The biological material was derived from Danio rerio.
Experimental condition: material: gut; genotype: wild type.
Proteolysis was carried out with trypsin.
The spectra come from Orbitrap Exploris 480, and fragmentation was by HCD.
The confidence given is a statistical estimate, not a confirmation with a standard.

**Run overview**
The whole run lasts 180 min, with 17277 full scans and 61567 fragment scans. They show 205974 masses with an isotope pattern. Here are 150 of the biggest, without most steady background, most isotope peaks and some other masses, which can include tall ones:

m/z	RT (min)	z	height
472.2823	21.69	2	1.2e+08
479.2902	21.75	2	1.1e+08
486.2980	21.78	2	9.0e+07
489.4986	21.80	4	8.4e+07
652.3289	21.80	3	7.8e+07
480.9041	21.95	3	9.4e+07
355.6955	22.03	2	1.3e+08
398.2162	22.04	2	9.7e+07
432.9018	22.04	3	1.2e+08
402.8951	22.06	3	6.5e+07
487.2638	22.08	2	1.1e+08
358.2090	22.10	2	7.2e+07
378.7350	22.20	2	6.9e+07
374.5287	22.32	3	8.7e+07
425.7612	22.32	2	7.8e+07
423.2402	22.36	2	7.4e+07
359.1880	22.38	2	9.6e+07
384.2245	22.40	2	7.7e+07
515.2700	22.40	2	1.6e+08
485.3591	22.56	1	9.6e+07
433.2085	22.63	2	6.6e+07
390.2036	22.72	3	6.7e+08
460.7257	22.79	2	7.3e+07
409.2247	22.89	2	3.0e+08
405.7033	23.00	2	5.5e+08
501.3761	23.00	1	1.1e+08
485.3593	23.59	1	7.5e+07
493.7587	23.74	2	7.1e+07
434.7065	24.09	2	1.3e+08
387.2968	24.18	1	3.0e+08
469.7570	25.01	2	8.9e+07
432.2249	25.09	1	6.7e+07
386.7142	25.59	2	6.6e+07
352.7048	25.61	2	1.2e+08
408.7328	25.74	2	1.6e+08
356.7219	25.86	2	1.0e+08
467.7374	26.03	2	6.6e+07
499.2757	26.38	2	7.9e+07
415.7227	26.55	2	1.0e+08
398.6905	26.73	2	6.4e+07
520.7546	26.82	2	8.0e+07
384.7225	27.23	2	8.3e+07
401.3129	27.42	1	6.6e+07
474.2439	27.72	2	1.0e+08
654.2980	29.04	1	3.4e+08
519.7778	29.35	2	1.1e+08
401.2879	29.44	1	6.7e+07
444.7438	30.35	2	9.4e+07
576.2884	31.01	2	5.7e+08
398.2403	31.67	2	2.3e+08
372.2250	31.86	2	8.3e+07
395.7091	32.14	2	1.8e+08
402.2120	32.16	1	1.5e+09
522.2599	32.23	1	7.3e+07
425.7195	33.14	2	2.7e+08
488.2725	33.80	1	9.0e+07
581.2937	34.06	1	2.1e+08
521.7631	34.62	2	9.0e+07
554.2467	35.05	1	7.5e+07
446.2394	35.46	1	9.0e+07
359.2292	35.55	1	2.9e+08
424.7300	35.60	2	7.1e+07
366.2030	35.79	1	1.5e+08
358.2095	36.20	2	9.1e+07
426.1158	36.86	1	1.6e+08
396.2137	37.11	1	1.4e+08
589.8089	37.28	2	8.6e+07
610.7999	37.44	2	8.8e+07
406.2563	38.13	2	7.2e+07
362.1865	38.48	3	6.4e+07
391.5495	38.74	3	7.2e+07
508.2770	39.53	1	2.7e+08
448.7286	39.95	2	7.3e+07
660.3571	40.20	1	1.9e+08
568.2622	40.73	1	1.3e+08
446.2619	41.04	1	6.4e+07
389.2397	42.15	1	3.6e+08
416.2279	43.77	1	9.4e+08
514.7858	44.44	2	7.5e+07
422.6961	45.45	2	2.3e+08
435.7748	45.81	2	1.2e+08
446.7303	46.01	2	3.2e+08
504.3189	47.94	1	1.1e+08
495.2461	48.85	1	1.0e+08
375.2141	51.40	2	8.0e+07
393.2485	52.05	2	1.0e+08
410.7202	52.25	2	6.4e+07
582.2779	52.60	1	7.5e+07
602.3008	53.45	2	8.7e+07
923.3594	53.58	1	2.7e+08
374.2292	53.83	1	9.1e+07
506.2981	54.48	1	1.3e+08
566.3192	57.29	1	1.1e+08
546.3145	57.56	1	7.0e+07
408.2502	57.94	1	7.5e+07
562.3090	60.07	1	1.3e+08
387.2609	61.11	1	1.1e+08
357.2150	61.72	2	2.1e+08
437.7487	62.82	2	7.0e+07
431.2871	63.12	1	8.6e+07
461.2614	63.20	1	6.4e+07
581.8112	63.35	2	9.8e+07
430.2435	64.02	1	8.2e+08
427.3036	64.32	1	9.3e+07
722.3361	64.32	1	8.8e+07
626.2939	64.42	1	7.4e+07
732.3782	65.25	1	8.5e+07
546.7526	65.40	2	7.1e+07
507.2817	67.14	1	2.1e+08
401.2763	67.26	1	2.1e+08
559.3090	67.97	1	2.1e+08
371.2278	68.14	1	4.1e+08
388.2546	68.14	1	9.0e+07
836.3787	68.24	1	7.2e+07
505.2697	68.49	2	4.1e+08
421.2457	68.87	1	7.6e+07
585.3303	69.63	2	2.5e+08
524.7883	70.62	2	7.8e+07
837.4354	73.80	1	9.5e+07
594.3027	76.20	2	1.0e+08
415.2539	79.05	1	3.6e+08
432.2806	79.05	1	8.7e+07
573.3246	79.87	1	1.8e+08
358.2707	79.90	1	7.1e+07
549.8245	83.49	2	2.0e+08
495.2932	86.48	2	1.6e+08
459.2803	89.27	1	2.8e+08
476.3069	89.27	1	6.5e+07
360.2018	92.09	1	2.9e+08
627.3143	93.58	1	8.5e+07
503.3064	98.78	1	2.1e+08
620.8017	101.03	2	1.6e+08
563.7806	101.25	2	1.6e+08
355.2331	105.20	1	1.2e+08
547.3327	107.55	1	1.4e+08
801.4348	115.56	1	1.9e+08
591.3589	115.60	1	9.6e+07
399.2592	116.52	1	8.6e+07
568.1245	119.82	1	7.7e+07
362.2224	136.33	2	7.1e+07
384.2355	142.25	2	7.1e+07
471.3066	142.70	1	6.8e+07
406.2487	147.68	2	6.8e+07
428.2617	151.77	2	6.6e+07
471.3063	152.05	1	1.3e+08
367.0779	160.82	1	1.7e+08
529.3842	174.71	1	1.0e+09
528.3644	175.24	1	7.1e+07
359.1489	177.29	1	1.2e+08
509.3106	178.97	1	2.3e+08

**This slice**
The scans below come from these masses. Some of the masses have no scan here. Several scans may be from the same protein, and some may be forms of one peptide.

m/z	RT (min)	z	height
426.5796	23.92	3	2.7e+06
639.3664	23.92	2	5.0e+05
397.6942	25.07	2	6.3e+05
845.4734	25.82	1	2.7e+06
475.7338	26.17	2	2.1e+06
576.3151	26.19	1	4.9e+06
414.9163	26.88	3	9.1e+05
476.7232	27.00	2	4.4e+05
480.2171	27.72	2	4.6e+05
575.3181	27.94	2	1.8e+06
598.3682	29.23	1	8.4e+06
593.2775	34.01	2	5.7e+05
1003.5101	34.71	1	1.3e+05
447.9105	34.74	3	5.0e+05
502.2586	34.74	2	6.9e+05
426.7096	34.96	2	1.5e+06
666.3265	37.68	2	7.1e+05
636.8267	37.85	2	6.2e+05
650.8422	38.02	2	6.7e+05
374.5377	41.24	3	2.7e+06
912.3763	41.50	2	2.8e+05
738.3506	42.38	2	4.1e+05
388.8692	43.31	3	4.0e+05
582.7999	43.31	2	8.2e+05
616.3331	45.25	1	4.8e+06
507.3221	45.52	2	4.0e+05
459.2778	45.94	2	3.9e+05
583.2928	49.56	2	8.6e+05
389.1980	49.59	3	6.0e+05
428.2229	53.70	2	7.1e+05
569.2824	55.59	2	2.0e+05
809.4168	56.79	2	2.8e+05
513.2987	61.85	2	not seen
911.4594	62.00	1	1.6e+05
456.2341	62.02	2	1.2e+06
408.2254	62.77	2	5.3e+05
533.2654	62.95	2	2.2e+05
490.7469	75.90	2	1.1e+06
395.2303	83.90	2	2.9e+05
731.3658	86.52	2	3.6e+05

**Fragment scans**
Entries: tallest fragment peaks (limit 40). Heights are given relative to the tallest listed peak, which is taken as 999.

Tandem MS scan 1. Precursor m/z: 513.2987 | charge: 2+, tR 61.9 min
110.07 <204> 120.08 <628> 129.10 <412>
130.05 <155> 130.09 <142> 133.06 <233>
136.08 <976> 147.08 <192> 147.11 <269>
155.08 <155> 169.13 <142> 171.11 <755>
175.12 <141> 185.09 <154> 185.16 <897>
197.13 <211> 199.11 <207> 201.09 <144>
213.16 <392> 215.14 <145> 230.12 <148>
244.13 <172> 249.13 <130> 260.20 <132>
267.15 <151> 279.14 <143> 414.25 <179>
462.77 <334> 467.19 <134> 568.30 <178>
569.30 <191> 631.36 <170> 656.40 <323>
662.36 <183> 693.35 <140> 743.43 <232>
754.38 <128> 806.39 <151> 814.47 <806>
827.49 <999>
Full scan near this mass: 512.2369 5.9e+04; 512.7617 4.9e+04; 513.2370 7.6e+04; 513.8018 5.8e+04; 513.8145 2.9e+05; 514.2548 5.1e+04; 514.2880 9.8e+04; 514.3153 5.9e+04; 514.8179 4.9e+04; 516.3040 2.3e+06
Best match: TPPVIEELK
Reliability: 99%
From: Acyl-CoA dehydrogenase family member 11 (acad11, Q7ZVN9)
Identified fragments: 147.11 y1; 260.20 y2; 631.36 y5; 827.49 y7; 414.25 y7^2; 462.77 y8^2; 199.11 b2; 129.10 y1-H2O; 130.09 y1-NH3; 171.11 a2; 568.30 PVIEE internal

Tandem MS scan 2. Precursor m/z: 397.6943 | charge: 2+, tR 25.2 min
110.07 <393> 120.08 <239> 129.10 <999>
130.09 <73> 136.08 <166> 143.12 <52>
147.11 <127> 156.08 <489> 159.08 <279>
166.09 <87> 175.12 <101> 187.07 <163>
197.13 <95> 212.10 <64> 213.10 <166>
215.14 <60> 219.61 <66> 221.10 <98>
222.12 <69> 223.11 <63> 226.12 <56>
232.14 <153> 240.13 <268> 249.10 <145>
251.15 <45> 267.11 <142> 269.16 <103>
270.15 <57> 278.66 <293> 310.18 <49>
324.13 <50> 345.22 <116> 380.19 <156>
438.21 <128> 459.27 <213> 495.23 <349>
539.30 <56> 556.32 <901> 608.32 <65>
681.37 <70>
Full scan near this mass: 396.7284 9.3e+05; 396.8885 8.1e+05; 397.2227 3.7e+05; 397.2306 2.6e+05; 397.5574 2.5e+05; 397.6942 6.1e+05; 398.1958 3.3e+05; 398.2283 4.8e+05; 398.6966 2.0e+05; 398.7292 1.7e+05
Best match: DALGPQGH
Reliability: 98%
From: Pyruvate kinase (pklr, Q7SXK3)
Identified fragments: 156.08 y1; 213.10 y2; 438.21 y4; 219.61 y4^2; 495.23 y5; 608.32 y6; 187.07 b2; 324.13 y3-NH3; 159.08 a2; 110.07 imm(H)

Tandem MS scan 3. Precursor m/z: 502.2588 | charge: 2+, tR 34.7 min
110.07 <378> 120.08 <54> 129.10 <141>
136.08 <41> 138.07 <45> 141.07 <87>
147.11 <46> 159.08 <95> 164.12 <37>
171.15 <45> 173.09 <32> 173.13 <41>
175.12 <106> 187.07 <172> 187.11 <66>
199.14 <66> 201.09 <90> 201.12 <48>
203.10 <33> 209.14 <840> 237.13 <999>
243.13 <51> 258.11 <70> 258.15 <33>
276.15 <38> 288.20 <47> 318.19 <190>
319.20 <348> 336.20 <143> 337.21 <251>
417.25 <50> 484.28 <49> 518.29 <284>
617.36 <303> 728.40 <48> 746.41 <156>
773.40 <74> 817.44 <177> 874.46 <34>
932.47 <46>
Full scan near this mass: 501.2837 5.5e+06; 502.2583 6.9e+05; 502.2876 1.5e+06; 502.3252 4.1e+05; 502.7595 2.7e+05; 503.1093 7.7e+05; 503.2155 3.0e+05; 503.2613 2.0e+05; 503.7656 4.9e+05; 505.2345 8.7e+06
Best match: ADAEVTLER
Reliability: 99%
From: Pyruvate kinase (pklr, Q7SXK3)
Identified fragments: 175.12 y1; 417.25 y3; 518.29 y4; 617.36 y5; 746.41 y6; 817.44 y7; 932.47 y8; 187.07 b2; 258.11 b3; 728.40 y6-H2O; 159.08 a2

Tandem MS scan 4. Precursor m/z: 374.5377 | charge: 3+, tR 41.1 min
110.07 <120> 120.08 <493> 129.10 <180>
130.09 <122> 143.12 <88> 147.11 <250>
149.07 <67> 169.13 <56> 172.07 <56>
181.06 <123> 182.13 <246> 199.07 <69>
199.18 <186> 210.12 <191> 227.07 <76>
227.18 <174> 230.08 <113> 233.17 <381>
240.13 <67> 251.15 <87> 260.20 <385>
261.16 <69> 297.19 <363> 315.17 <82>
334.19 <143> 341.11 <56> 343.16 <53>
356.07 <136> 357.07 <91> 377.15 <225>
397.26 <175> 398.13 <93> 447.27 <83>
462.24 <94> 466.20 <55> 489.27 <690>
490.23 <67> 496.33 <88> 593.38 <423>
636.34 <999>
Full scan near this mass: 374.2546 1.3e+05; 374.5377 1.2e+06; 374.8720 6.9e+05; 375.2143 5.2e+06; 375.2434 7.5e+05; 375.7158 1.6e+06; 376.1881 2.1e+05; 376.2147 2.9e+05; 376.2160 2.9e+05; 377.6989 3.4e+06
Best match: unidentified

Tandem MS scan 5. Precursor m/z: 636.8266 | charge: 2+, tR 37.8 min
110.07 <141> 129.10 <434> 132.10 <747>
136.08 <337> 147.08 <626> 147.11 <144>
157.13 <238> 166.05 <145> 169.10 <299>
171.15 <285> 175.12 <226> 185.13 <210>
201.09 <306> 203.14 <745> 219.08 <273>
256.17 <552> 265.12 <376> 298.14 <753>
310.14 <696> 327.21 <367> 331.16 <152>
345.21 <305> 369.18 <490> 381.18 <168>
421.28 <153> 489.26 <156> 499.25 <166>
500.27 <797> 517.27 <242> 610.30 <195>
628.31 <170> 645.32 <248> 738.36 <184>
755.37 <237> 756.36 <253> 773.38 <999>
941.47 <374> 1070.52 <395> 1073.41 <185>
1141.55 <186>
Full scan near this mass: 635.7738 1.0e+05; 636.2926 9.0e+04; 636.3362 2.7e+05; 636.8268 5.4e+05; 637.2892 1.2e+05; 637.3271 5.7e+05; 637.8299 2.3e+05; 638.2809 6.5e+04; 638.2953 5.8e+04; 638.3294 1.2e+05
Best match: SKDSVQQPAEAL
Reliability: 99%
From: Uncharacterized protein col6a3 isoform X1 (col6a3, A0AC58GGD6)
Identified fragments: 132.10 y1; 203.14 y2; 500.27 y5; 331.16 b3; 517.27 b5; 645.32 b6; 773.38 b7; 941.47 b9; 1070.52 b10; 1141.55 b11; 185.13 y2-H2O; 499.25 b5-H2O; 755.37 b7-H2O; 756.36 b7-NH3; 628.31 parent-NH3^2; 169.10 PA internal; 201.09 AE internal; 298.14 PAE internal; 369.18 PAEA internal

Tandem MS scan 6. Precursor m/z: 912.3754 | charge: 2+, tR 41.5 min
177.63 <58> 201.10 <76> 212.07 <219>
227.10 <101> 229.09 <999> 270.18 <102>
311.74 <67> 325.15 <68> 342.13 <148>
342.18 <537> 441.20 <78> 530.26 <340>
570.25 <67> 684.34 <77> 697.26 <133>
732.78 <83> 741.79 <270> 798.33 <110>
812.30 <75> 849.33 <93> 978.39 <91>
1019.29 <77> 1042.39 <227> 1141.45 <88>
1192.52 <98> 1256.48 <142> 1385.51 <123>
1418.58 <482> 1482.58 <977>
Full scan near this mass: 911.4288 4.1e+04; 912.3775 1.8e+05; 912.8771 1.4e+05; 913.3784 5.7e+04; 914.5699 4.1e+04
Best match: NNLPEDVETDEC[Carbamidomethyl]M[Oxidation]NK
Reliability: 99%
From: Peroxisomal 2,4-dienoyl-CoA reductase [(3E)-enoyl-CoA-producing] (decr2, Q6NV34)
Identified fragments: 697.26 y5; 812.30 y6; 1042.39 y8; 1141.45 y9; 1256.48 y10; 1385.51 y11; 1482.58 y12; 741.79 y12^2; 798.33 y13^2; 229.09 b2; 342.18 b3; 978.39 y8-CH4SO; 1418.58 y12-CH4SO; 732.78 y12-H2O^2; 212.07 b2-NH3; 325.15 b3-NH3; 201.10 a2; 227.10 PE internal; 342.13 PED internal

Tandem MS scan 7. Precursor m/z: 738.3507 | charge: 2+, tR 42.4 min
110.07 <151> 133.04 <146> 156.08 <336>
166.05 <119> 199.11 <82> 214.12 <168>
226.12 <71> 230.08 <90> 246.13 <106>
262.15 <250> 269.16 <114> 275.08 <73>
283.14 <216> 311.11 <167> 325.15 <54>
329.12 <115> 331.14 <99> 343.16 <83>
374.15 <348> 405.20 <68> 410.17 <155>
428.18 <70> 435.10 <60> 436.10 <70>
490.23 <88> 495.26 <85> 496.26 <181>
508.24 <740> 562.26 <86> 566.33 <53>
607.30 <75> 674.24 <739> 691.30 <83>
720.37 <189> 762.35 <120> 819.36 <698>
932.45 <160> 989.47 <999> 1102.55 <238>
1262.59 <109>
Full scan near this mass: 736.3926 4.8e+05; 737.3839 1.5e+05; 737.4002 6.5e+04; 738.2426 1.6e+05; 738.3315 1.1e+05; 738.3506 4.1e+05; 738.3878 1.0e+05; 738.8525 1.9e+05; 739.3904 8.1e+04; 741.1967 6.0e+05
Best match: VNC[Carbamidomethyl]IGIGAENADSR
Reliability: 99%
From: Uncharacterized protein col6a3 isoform X1 (col6a3, A0AC58GGD6)
Identified fragments: 262.15 y2; 562.26 y5; 691.30 y6; 762.35 y7; 819.36 y8; 932.45 y9; 989.47 y10; 1102.55 y11; 1262.59 y12; 214.12 b2; 374.15 b3; 275.08 NC[Carbamidomethyl] internal; 331.14 C[Carbamidomethyl]IG internal; 133.04 imm(C(cam))

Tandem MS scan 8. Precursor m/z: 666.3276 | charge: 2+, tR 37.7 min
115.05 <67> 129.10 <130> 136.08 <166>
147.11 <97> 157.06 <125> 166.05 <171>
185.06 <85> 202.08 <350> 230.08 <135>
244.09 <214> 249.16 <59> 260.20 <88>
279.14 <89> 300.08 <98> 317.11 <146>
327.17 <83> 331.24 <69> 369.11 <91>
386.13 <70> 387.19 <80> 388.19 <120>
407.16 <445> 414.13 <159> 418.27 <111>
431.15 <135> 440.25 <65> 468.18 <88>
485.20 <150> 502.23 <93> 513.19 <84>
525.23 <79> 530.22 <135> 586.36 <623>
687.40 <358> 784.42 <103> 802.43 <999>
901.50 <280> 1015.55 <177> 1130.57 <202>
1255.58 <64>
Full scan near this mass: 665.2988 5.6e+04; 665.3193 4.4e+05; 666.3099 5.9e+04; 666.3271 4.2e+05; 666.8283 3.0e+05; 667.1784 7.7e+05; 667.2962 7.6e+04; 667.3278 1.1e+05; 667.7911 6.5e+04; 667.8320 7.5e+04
Best match: SNDNVDTPASALK
Reliability: 99%
From: Uncharacterized protein col6a3 isoform X1 (col6a3, A0AC58GGD6)
Identified fragments: 147.11 y1; 260.20 y2; 331.24 y3; 418.27 y4; 586.36 y6; 687.40 y7; 802.43 y8; 901.50 y9; 1015.55 y10; 1130.57 y11; 202.08 b2; 317.11 b3; 431.15 b4; 530.22 b5; 129.10 y1-H2O; 784.42 y8-H2O; 185.06 b2-NH3; 300.08 b3-NH3; 414.13 b4-NH3; 513.19 b5-NH3; 502.23 a5; 230.08 ND internal; 327.17 PASA internal; 440.25 PASAL internal

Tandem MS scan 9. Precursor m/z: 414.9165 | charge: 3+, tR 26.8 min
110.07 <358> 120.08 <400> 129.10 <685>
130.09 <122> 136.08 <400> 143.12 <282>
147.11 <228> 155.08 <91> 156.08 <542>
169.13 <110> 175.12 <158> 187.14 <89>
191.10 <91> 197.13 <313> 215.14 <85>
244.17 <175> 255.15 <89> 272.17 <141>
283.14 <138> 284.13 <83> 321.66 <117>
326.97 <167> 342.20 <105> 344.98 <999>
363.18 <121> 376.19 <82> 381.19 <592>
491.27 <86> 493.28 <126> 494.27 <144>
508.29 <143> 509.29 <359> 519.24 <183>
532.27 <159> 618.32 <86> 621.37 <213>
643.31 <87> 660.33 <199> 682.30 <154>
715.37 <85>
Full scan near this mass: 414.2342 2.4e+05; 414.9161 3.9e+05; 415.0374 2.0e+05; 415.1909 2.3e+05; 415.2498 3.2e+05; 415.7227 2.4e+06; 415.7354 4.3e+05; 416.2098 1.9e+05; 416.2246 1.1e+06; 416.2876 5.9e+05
Best match: KPPGQLLPGAHK
Reliability: 90%
From: Acyl-CoA dehydrogenase family member 11 (acad11, Q7ZVN9)
Identified fragments: 147.11 y1; 509.29 y5; 255.15 y5^2; 508.29 b5; 621.37 b6; 129.10 y1-H2O; 130.09 y1-NH3; 110.07 imm(H)

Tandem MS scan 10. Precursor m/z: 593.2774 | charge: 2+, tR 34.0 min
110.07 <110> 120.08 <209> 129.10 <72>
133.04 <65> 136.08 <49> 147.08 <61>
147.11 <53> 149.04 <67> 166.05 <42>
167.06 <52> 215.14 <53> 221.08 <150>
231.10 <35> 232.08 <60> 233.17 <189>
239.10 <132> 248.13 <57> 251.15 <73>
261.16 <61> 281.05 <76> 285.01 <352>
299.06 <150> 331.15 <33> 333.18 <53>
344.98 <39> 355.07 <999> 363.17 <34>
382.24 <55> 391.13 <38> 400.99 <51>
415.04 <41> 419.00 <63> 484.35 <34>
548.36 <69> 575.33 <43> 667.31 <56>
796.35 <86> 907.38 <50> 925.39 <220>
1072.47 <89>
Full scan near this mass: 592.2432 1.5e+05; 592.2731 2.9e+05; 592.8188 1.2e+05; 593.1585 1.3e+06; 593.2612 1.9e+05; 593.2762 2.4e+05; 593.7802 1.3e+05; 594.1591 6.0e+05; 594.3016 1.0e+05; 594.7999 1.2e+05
Best match: LFEEC[Carbamidomethyl]STATK
Reliability: 99%
From: Si:ch1073-126c3.2 (si:ch1073-126c3.2, B8JME6)
Identified fragments: 147.11 y1; 667.31 y6; 796.35 y7; 925.39 y8; 1072.47 y9; 261.16 b2; 129.10 y1-H2O; 907.38 y8-H2O; 233.17 a2; 120.08 imm(F); 133.04 imm(C(cam))

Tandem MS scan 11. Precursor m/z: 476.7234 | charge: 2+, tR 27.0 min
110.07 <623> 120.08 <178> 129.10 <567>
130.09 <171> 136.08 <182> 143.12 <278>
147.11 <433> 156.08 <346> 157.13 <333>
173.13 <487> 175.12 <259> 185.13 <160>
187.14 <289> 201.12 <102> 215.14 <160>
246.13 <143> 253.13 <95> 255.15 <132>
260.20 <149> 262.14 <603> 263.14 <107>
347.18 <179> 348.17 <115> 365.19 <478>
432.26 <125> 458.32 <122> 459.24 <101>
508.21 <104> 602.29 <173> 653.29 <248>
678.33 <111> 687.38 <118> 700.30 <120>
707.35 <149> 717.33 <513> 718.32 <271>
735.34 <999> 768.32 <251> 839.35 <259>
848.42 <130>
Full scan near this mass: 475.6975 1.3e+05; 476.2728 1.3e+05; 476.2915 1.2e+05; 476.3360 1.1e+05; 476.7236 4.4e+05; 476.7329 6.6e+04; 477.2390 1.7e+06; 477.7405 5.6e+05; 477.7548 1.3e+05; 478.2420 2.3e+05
Best match: IADGPDEVH
Reliability: 99%
From: Acyl-CoA dehydrogenase family member 11 (acad11, Q7ZVN9)
Identified fragments: 156.08 y1; 255.15 y2; 653.29 y6; 768.32 y7; 839.35 y8; 185.13 b2; 157.13 a2; 110.07 imm(H)

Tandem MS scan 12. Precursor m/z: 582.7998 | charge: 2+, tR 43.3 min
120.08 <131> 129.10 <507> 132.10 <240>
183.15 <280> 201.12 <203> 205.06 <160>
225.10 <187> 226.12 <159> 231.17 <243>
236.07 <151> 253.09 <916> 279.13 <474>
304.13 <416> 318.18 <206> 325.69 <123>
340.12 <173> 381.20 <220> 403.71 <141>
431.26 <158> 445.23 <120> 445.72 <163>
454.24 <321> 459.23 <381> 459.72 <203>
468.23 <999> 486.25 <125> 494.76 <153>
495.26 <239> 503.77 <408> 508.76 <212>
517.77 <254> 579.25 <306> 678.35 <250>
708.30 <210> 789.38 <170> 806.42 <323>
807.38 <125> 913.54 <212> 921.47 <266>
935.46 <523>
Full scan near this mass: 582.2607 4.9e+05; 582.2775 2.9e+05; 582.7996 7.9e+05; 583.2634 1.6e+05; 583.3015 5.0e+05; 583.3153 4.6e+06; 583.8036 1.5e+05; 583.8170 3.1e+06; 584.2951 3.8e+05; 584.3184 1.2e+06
Best match: DKDDFIINGK
Reliability: 90%
From: Acyl-CoA dehydrogenase family member 11 (acad11, Q7ZVN9)
Identified fragments: 318.18 y3; 431.26 y4; 806.42 y7; 921.47 y8; 129.10 y1-H2O; 226.12 b2-H2O; 120.08 imm(F)

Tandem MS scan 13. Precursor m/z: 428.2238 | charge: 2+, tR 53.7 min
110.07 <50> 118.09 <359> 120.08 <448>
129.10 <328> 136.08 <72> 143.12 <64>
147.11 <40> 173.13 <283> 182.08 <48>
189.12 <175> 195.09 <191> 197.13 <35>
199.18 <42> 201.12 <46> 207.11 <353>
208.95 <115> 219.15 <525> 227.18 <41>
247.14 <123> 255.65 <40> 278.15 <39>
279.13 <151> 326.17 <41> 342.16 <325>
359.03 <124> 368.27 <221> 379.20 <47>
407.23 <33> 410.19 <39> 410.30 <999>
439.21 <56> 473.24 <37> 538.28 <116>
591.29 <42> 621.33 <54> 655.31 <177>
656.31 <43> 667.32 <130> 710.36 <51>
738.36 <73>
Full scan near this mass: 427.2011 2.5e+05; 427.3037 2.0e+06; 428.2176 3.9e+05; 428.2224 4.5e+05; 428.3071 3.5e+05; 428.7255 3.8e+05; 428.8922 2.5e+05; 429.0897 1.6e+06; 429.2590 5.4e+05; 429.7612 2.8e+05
Best match: GHFPVEAV
Reliability: 99%
From: Pyruvate kinase (pklr, Q7SXK3)
Identified fragments: 118.09 y1; 189.12 y2; 195.09 b2; 342.16 b3; 439.21 b4; 538.28 b5; 667.32 b6; 738.36 b7; 710.36 a7; 326.17 PVE internal; 473.24 FPVE internal; 110.07 imm(H); 120.08 imm(F)

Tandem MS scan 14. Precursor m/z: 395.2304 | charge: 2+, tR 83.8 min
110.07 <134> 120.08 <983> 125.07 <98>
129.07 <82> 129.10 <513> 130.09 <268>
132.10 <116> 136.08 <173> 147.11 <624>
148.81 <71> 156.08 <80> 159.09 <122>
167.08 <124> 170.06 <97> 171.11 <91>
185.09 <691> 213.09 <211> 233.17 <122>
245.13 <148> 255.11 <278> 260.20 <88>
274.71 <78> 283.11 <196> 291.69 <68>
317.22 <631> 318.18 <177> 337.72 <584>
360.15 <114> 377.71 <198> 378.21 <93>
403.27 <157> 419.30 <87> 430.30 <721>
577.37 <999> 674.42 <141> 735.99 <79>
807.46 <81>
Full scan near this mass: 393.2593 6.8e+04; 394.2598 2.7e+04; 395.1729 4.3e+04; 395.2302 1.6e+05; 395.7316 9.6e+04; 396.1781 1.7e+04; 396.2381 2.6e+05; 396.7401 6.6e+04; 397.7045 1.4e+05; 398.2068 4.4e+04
Best match: DPFLGLK
Reliability: 99%
From: Very-long-chain (3R)-3-hydroxyacyl-CoA dehydratase (hacd3, Q7SY06)
Identified fragments: 147.11 y1; 260.20 y2; 317.22 y3; 430.30 y4; 577.37 y5; 674.42 y6; 337.72 y6^2; 213.09 b2; 360.15 b3; 129.10 y1-H2O; 130.09 y1-NH3; 185.09 a2; 171.11 LG internal; 245.13 PF internal; 318.18 FLG internal; 120.08 imm(F)

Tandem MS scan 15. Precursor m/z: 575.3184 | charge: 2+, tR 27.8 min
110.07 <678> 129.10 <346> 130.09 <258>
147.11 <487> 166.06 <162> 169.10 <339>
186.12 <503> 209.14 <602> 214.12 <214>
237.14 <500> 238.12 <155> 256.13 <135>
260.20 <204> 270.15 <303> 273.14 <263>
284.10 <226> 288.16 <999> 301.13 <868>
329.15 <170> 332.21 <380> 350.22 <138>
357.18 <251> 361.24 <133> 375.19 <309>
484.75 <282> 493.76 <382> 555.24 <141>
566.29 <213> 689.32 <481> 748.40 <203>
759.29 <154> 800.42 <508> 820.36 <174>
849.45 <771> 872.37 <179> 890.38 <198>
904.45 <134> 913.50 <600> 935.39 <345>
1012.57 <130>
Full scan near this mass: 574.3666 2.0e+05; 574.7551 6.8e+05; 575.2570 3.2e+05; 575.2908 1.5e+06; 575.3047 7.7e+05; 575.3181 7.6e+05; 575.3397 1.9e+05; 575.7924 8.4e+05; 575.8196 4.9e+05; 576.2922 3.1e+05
Best match: HVLPAEQEVK
Reliability: 99%
From: Acyl-CoA dehydrogenase family member 11 (acad11, Q7ZVN9)
Identified fragments: 147.11 y1; 800.42 y7; 913.50 y8; 1012.57 y9; 237.14 b2; 350.22 b3; 904.45 b8; 129.10 y1-H2O; 130.09 y1-NH3; 332.21 b3-H2O; 209.14 a2; 357.18 QEV internal; 555.24 PAEQE internal; 110.07 imm(H)
Further peaks fit a co-eluting peptide: NVDMPSDSQR (2+, m/z 574.76): 214.12 b2; 329.15 b3; 689.32 y6; 820.36 y7; 935.39 y8

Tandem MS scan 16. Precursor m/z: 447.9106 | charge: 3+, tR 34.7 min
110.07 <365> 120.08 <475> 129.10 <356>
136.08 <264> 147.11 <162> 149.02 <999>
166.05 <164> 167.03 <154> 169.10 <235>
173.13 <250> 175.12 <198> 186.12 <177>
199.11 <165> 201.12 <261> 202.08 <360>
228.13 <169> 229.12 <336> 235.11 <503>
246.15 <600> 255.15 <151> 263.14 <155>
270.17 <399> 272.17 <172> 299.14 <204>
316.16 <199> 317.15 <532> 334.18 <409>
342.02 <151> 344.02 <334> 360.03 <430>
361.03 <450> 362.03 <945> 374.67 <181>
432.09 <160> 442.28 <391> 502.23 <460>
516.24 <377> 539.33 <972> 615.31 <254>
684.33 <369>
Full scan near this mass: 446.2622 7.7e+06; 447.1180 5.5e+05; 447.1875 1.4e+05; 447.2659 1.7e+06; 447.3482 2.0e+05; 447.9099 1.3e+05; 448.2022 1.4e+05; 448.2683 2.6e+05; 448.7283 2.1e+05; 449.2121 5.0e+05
Best match: TRDEISTPAVPR
Reliability: 99%
From: Uncharacterized protein col6a3 isoform X1 (col6a3, A0AC58GGD6)
Identified fragments: 175.12 y1; 272.17 y2; 186.12 y3^2; 442.28 y4; 539.33 y5; 270.17 y5^2; 502.23 b4; 615.31 b5; 255.15 y2-NH3; 684.33 b6-H2O

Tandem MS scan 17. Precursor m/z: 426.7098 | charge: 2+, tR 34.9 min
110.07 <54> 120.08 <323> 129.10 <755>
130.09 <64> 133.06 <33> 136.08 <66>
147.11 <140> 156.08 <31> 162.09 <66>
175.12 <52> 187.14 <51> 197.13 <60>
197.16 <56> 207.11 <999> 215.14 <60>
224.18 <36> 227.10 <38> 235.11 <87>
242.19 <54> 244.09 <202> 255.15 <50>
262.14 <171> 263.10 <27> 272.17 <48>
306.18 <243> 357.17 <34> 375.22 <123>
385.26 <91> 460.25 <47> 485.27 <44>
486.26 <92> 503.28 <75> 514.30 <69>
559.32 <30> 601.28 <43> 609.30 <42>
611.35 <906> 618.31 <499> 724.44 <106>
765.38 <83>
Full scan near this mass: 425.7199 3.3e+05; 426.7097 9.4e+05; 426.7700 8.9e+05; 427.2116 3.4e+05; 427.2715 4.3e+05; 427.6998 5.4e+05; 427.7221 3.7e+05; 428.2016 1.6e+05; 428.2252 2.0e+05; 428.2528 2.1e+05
Best match: SFDQLDK
Reliability: 99%
From: Si:ch1073-126c3.2 (si:ch1073-126c3.2, B8JME6)
Identified fragments: 147.11 y1; 262.14 y2; 375.22 y3; 503.28 y4; 618.31 y5; 765.38 y6; 235.11 b2; 129.10 y1-H2O; 130.09 y1-NH3; 485.27 y4-H2O; 486.26 y4-NH3; 601.28 y5-NH3; 207.11 a2; 244.09 DQ internal; 263.10 FD internal; 357.17 DQL internal; 120.08 imm(F)

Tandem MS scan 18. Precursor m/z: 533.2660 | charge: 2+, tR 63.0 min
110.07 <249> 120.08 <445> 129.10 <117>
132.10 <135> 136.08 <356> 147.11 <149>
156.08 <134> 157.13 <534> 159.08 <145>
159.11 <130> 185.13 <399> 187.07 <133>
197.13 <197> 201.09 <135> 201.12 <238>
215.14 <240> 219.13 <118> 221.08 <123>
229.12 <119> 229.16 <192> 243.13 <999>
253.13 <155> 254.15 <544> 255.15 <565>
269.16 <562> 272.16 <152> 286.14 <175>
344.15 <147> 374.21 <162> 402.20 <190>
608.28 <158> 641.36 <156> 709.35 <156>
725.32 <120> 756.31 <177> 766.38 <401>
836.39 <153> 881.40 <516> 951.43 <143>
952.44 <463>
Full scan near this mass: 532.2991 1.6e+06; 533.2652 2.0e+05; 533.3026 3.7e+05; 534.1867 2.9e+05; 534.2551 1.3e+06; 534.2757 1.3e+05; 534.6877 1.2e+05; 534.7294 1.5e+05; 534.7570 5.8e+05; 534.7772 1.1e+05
Against scan 11, the neutral mass is about 113.09 Da heavier. The peaks in common include scan 11's b2. Moved by the same mass: scan 11's y1 to 269.16 (y2 here), y6 to 766.38 (y7 here), y7 to 881.40 (y8 here), y8 to 952.44 (y9 here).
Best match: IADGPDEVHL
Reliability: 99%
From: Acyl-CoA dehydrogenase family member 11 (acad11, Q7ZVN9)
Identified fragments: 132.10 y1; 269.16 y2; 709.35 y6; 766.38 y7; 881.40 y8; 952.44 y9; 185.13 b2; 157.13 a2; 272.16 a3; 344.15 DEV internal; 110.07 imm(H)

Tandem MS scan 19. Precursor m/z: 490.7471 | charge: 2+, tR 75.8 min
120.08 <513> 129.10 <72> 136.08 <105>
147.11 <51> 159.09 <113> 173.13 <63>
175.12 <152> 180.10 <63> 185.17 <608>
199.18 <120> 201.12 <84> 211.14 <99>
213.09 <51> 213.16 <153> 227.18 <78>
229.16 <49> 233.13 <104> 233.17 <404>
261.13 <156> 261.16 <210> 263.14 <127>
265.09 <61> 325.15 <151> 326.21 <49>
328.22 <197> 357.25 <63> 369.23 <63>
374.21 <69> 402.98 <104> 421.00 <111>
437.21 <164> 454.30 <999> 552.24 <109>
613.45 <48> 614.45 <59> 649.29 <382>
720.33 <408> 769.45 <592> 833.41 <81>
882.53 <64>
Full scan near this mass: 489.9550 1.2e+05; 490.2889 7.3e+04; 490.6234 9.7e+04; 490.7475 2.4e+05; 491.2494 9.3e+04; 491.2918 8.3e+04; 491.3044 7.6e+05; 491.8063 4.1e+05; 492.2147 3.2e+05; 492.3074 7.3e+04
Best match: FLAPDFDR
Reliability: 99%
From: Very-long-chain (3R)-3-hydroxyacyl-CoA dehydratase (hacd3, Q7SY06)
Identified fragments: 175.12 y1; 437.21 y3; 552.24 y4; 649.29 y5; 325.15 y5^2; 720.33 y6; 833.41 y7; 261.16 b2; 233.17 a2; 120.08 imm(F)

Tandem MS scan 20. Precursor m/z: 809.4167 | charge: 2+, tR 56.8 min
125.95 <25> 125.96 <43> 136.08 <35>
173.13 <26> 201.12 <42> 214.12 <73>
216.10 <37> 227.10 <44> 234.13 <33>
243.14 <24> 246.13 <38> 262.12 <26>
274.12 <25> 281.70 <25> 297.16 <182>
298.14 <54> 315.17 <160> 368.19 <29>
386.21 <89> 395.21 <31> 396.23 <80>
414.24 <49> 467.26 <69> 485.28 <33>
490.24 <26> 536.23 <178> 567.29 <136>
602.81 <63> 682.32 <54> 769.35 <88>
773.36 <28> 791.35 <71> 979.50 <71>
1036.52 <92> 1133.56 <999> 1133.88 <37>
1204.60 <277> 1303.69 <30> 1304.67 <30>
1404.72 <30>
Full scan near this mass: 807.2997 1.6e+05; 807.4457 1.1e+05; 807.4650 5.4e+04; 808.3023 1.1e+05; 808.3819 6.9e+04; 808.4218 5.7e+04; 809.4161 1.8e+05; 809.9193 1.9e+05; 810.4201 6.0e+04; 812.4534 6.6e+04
Best match: VNTVAPGPISGTEGYR
Reliability: 99%
From: Peroxisomal 2,4-dienoyl-CoA reductase [(3E)-enoyl-CoA-producing] (decr2, Q6NV34)
Identified fragments: 395.21 y3; 682.32 y6; 769.35 y7; 979.50 y9; 490.24 y9^2; 1036.52 y10; 1133.56 y11; 567.29 y11^2; 1204.60 y12; 602.81 y12^2; 1404.72 y14; 214.12 b2; 315.17 b3; 414.24 b4; 485.28 b5; 297.16 b3-H2O; 298.14 b3-NH3; 396.23 b4-H2O; 467.26 b5-H2O; 173.13 TV-CO internal; 201.12 TV internal; 216.10 NT internal; 386.21 NTVA internal; 136.08 imm(Y)

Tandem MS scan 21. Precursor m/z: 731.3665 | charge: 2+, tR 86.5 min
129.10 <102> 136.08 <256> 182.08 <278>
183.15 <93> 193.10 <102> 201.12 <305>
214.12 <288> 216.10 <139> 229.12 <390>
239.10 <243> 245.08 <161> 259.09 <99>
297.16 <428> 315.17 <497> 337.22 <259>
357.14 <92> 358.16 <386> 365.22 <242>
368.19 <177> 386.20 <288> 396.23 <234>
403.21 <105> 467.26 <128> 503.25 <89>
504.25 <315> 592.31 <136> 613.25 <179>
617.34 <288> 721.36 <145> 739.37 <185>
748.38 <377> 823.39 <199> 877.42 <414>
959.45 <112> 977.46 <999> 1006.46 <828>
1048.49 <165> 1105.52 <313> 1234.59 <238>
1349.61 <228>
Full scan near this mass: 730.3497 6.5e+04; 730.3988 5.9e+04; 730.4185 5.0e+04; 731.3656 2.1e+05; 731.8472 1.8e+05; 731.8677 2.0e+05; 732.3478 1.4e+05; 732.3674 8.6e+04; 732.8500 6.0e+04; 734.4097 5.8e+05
Against scan 20, the neutral mass is about 156.10 Da lighter. Shared peaks include that scan's b2 and b3. Shifted by that mass: scan 20's y3 to 239.10 (y2 here), y7 to 613.25 (y6 here), y9 to 823.39 (y8 here), y11 to 977.46 (y10 here), y12 to 1048.49 (y11 here).
Best match: VNTVAPGPISGTEGY
Reliability: 99%
From: Peroxisomal 2,4-dienoyl-CoA reductase [(3E)-enoyl-CoA-producing] (decr2, Q6NV34)
Identified fragments: 182.08 y1; 239.10 y2; 613.25 y6; 823.39 y8; 977.46 y10; 1048.49 y11; 214.12 b2; 315.17 b3; 959.45 y10-H2O; 297.16 b3-H2O; 396.23 b4-H2O; 467.26 b5-H2O; 365.22 PGPI internal; 136.08 imm(Y)

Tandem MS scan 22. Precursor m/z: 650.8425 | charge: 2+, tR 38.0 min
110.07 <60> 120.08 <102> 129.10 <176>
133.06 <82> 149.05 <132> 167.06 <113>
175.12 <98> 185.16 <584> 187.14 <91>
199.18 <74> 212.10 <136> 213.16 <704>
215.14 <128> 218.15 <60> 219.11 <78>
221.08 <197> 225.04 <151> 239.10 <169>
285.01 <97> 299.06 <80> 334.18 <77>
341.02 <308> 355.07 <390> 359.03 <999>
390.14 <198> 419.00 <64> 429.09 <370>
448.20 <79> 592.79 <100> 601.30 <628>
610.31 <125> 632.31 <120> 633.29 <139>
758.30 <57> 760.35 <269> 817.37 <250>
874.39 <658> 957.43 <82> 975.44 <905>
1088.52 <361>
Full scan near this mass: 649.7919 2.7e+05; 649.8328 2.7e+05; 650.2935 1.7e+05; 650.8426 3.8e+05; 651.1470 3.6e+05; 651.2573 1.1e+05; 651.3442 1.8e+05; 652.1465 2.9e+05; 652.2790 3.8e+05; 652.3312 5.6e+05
Best match: VLITGGPSQDDAK
Reliability: 99%
From: Uncharacterized protein col6a3 isoform X1 (col6a3, A0AC58GGD6)
Identified fragments: 218.15 y2; 448.20 y4; 760.35 y7; 817.37 y8; 874.39 y9; 975.44 y10; 1088.52 y11; 601.30 y12^2; 213.16 b2; 129.10 y1-H2O; 957.43 y10-H2O; 592.79 y12-NH3^2; 185.16 a2; 187.14 IT-CO internal; 212.10 GGP internal; 215.14 IT internal

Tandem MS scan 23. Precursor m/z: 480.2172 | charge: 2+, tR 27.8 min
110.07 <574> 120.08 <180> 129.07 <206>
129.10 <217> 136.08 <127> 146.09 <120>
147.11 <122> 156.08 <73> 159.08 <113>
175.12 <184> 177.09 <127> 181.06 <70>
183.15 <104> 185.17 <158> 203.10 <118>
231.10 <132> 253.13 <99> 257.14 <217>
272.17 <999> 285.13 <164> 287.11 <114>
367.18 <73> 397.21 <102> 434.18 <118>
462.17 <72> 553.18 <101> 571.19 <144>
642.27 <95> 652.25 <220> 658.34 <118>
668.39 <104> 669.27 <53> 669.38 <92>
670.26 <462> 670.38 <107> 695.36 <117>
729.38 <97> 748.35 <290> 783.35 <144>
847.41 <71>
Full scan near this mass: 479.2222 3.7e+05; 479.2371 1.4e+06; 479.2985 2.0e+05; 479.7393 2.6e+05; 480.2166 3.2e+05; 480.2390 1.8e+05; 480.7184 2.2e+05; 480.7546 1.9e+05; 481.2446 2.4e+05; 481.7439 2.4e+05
Best match: HGC[Carbamidomethyl]DTVIAS
Reliability: 70%
From: Peroxisomal 2,4-dienoyl-CoA reductase [(3E)-enoyl-CoA-producing] (decr2, Q6NV34), if the peptide is right
Identified fragments: 177.09 y2; 571.19 b5; 670.26 b6; 783.35 b7; 159.08 y2-H2O; 553.18 b5-H2O; 652.25 b6-H2O; 642.27 a6; 110.07 imm(H)

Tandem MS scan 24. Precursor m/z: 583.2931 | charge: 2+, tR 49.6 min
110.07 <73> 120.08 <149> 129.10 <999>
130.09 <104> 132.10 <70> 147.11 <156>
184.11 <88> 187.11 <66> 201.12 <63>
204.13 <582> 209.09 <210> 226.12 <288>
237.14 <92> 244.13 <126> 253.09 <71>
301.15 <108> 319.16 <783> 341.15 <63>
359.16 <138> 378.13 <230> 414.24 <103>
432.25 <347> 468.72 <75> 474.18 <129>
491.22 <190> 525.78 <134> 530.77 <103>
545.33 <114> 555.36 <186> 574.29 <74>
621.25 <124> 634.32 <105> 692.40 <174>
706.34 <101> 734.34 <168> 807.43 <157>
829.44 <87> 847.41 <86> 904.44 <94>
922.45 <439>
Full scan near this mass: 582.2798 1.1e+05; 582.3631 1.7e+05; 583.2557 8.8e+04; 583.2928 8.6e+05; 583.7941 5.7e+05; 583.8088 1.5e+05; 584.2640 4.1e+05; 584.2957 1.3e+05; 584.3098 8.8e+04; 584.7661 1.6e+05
Compared with scan 12, this peptide measures about 0.99 Da heavier. Moved by the same mass: scan 12's y3 to 319.16, y4 to 432.25, y7 to 807.43, y8 to 922.45.
Best match: DKDDFIIN[Deamidated]GK
Reliability: 99%
From: Acyl-CoA dehydrogenase family member 11 (acad11, Q7ZVN9)
Identified fragments: 147.11 y1; 204.13 y2; 319.16 y3; 432.25 y4; 545.33 y5; 692.40 y6; 807.43 y7; 922.45 y8; 525.78 y9^2; 244.13 b2; 359.16 b3; 474.18 b4; 621.25 b5; 734.34 b6; 847.41 b7; 129.10 y1-H2O; 130.09 y1-NH3; 187.11 y2-NH3; 301.15 y3-H2O; 414.24 y4-H2O; 904.44 y8-H2O; 226.12 b2-H2O; 341.15 b3-H2O; 706.34 a6; 574.29 parent-H2O^2; 378.13 DDF internal; 491.22 DDFI internal; 120.08 imm(F)

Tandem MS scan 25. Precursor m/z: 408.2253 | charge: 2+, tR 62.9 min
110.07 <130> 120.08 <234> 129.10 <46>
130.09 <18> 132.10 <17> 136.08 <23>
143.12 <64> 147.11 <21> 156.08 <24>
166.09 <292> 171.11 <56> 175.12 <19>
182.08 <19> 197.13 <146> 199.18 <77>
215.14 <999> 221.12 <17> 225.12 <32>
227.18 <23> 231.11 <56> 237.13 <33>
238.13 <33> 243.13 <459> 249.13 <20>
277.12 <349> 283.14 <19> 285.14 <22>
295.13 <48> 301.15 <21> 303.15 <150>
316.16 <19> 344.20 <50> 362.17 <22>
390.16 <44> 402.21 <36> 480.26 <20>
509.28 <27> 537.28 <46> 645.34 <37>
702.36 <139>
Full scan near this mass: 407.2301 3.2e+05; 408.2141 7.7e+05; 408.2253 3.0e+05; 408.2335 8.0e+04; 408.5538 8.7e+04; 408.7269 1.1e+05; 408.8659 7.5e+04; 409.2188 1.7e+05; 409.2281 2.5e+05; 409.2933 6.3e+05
Best match: LGGSVVHF
Reliability: 99%
From: Multifunctional protein CAD (cad, A0A8M3AL15)
Identified fragments: 166.09 y1; 303.15 y2; 402.21 y3; 645.34 y6; 702.36 y7; 171.11 b2; 285.14 y2-H2O; 143.12 a2; 301.15 GGSV internal; 110.07 imm(H); 120.08 imm(F)

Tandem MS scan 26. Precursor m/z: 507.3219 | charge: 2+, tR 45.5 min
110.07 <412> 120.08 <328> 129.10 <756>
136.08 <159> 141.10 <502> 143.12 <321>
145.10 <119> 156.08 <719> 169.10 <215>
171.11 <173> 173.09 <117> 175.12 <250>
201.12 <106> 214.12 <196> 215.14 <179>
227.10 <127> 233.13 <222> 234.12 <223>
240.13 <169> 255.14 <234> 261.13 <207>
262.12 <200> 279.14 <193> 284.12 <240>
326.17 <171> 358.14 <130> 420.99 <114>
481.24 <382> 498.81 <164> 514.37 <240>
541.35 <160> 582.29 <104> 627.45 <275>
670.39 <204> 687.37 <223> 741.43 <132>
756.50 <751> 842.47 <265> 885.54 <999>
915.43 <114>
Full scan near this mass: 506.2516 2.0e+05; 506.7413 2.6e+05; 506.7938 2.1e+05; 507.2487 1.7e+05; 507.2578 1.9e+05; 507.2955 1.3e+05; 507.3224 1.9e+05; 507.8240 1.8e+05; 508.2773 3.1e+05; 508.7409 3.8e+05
Best match: KEEILIIR
Reliability: 99%
From: Multifunctional protein CAD (cad, A0A8M3AL15)
Identified fragments: 175.12 y1; 514.37 y4; 627.45 y5; 756.50 y6; 885.54 y7; 240.13 b2-H2O; 498.81 parent-NH3^2

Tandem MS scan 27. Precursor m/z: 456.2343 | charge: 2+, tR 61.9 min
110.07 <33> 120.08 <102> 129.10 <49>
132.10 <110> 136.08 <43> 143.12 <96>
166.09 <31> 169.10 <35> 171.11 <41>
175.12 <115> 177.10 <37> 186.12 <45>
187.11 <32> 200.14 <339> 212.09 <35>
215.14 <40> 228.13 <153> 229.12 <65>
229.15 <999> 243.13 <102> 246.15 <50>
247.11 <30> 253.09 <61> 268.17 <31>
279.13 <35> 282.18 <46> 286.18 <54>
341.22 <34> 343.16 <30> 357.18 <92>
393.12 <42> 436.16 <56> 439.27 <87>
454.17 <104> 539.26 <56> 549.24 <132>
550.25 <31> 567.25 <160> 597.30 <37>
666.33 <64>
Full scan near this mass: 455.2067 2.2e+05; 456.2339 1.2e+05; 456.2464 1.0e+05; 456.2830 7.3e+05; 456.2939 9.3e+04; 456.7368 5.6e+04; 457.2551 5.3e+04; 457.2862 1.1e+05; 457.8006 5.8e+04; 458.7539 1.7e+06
Best match: DHGGSIVNI
Reliability: 99%
From: Peroxisomal 2,4-dienoyl-CoA reductase [(3E)-enoyl-CoA-producing] (decr2, Q6NV34)
Identified fragments: 132.10 y1; 246.15 y2; 253.09 b2; 454.17 b5; 567.25 b6; 666.33 b7; 228.13 y2-H2O; 229.12 y2-NH3; 436.16 b5-H2O; 549.24 b6-H2O; 539.26 a6; 110.07 imm(H)

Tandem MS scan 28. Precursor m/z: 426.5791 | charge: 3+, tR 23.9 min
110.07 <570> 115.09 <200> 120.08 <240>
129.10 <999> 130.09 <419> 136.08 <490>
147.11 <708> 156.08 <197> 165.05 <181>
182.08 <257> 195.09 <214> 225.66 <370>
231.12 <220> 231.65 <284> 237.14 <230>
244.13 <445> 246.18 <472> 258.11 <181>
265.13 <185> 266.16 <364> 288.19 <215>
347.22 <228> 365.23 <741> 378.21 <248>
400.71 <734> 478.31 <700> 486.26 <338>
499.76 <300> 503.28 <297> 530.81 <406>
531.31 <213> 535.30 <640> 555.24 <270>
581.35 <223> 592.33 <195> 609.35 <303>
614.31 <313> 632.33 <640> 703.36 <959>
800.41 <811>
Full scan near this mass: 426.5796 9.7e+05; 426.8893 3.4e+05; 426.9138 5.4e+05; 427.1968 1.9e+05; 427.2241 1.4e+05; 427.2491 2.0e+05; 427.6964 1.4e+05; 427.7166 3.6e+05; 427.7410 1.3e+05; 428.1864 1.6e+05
Compared with scan 15, this peptide measures about 128.09 Da heavier. Recurring here: that scan's y1 and y7. Shifted by that mass: scan 15's b2 to 365.23 (b3 here), b3 to 478.31 (b4 here).
Best match: KHVLPAEQEVK
Reliability: 99%
From: Acyl-CoA dehydrogenase family member 11 (acad11, Q7ZVN9)
Identified fragments: 147.11 y1; 246.18 y2; 503.28 y4; 632.33 y5; 703.36 y6; 800.41 y7; 400.71 y7^2; 266.16 b2; 365.23 b3; 478.31 b4; 288.19 b5^2; 129.10 y1-H2O; 130.09 y1-NH3; 486.26 y4-NH3; 614.31 y5-H2O; 347.22 b3-H2O; 237.14 HV internal; 258.11 EQ internal; 555.24 PAEQE internal; 110.07 imm(H)

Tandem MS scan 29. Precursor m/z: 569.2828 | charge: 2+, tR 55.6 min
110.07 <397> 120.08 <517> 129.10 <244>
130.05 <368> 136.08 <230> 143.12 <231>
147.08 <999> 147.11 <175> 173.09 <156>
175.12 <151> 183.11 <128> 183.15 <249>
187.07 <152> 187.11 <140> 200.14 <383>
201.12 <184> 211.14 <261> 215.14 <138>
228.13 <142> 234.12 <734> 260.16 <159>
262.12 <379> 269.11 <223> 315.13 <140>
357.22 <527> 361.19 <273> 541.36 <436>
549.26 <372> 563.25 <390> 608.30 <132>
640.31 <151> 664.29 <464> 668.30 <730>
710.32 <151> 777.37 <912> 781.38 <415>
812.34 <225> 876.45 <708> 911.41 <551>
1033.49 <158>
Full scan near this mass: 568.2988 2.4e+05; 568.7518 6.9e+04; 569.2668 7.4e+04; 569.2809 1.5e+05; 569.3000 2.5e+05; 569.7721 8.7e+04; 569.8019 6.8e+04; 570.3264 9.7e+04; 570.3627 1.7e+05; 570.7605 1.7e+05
Best match: NFVLDSTEGR
Reliability: 99%
From: Cap-specific mRNA (nucleoside-2'-O-)-methyltransferase 1 (cmtr1, Q803R5)
Identified fragments: 175.12 y1; 549.26 y5; 664.29 y6; 876.45 y8; 262.12 b2; 361.19 b3; 777.37 b7; 234.12 a2; 120.08 imm(F)

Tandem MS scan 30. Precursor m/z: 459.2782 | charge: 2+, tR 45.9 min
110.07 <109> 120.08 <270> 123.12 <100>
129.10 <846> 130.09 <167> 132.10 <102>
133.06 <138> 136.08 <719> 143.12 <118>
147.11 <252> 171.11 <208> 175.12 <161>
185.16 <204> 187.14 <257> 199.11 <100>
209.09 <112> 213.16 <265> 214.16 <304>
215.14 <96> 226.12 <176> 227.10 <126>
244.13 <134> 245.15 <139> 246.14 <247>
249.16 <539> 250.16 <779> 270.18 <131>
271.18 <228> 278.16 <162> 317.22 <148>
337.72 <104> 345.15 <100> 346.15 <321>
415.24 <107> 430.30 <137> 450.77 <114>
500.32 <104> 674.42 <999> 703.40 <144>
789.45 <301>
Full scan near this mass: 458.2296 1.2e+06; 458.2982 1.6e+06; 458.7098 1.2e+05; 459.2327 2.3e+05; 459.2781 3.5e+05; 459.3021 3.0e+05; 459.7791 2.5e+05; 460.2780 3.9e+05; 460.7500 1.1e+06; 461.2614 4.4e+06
Compared with scan 14, the neutral mass is about 128.10 Da heavier. Shared peaks include scan 14's y1, y3, y4, y6 and y6^2.
Best match: KDPFLGLK
Reliability: 99%
From: Very-long-chain (3R)-3-hydroxyacyl-CoA dehydratase (hacd3, Q7SY06)
Identified fragments: 147.11 y1; 317.22 y3; 430.30 y4; 674.42 y6; 337.72 y6^2; 789.45 y7; 244.13 b2; 129.10 y1-H2O; 130.09 y1-NH3; 226.12 b2-H2O; 227.10 b2-NH3; 450.77 parent-NH3^2; 415.24 PFLG internal; 120.08 imm(F)

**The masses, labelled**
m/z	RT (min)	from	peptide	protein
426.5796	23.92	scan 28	KHVLPAEQEVK	acad11
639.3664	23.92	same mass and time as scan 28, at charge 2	KHVLPAEQEVK	acad11
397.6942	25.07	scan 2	DALGPQGH	pklr
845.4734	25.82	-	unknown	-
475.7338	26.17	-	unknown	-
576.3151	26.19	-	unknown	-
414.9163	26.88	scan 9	KPPGQLLPGAHK	acad11
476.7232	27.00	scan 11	IADGPDEVH	acad11
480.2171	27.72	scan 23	HGC[Carbamidomethyl]DTVIAS (uncertain)	decr2, if the peptide is right
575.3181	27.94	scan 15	HVLPAEQEVK	acad11
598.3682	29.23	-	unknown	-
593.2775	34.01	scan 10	LFEEC[Carbamidomethyl]STATK	Si:ch1073-126c3.2 (B8JME6)
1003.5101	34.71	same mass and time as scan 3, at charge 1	ADAEVTLER	pklr
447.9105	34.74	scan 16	TRDEISTPAVPR	col6a3
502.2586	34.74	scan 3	ADAEVTLER	pklr
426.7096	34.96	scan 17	SFDQLDK	Si:ch1073-126c3.2 (B8JME6)
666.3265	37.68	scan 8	SNDNVDTPASALK	col6a3
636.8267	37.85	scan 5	SKDSVQQPAEAL	col6a3
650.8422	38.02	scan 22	VLITGGPSQDDAK	col6a3
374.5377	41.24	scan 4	unknown	-
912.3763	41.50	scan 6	NNLPEDVETDEC[Carbamidomethyl]M[Oxidation]NK	decr2
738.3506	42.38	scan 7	VNC[Carbamidomethyl]IGIGAENADSR	col6a3
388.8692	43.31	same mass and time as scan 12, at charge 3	DKDDFIINGK	acad11
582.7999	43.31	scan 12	DKDDFIINGK	acad11
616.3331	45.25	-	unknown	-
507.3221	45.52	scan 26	KEEILIIR	cad
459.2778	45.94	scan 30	KDPFLGLK	hacd3
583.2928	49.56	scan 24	DKDDFIIN[Deamidated]GK	acad11
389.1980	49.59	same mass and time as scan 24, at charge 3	DKDDFIIN[Deamidated]GK	acad11
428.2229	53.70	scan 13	GHFPVEAV	pklr
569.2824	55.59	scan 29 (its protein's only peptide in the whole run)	NFVLDSTEGR	cmtr1 (rests on one peptide)
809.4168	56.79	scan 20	VNTVAPGPISGTEGYR	decr2
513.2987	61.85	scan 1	TPPVIEELK	acad11
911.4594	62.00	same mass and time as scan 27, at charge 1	DHGGSIVNI	decr2
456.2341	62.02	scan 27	DHGGSIVNI	decr2
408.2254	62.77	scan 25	LGGSVVHF	cad
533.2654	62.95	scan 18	IADGPDEVHL	acad11
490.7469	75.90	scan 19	FLAPDFDR	hacd3
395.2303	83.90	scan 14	DPFLGLK	hacd3
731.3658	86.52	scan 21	VNTVAPGPISGTEGY	decr2

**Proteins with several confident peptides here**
- Scans 1, 9, 11, 12, 15, 18, 24 and 28: 7 peptides of Acyl-CoA dehydrogenase family member 11 (acad11, Q7ZVN9). These scans cover residues 62-73, 379-389, 404-412, 513-522 and 741-750 of its 769 residues.
- Scans 2, 3 and 13: 3 peptides of Pyruvate kinase (pklr, Q7SXK3). These scans cover residues 134-142, 263-270 and 375-382 of its 538 residues.
- Scans 5, 7, 8, 16 and 22: 5 peptides of Uncharacterized protein col6a3 isoform X1 (col6a3, A0AC58GGD6). These scans cover residues 347-358, 548-560, 2531-2543, 11990-12001 and 12141-12154 of its 13818 residues.
- Scans 6, 20, 21 and 27: 4 peptides of Peroxisomal 2,4-dienoyl-CoA reductase [(3E)-enoyl-CoA-producing] (decr2, Q6NV34). These scans cover residues 9-23, 162-170 and 210-225 of its 300 residues. Scan 23 may belong here too.
- Scans 10 and 17: 2 peptides of Si:ch1073-126c3.2 (si:ch1073-126c3.2, B8JME6). These scans cover residues 37-43 and 134-143 of its 221 residues.
- Scans 14, 19 and 30: 3 peptides of Very-long-chain (3R)-3-hydroxyacyl-CoA dehydratase (hacd3, Q7SY06). These scans cover residues 100-107 and 136-143 of its 359 residues.
- Scans 25 and 26: 2 peptides of Multifunctional protein CAD (cad, A0A8M3AL15). These scans cover residues 1624-1631 and 2019-2026 of its 2256 residues.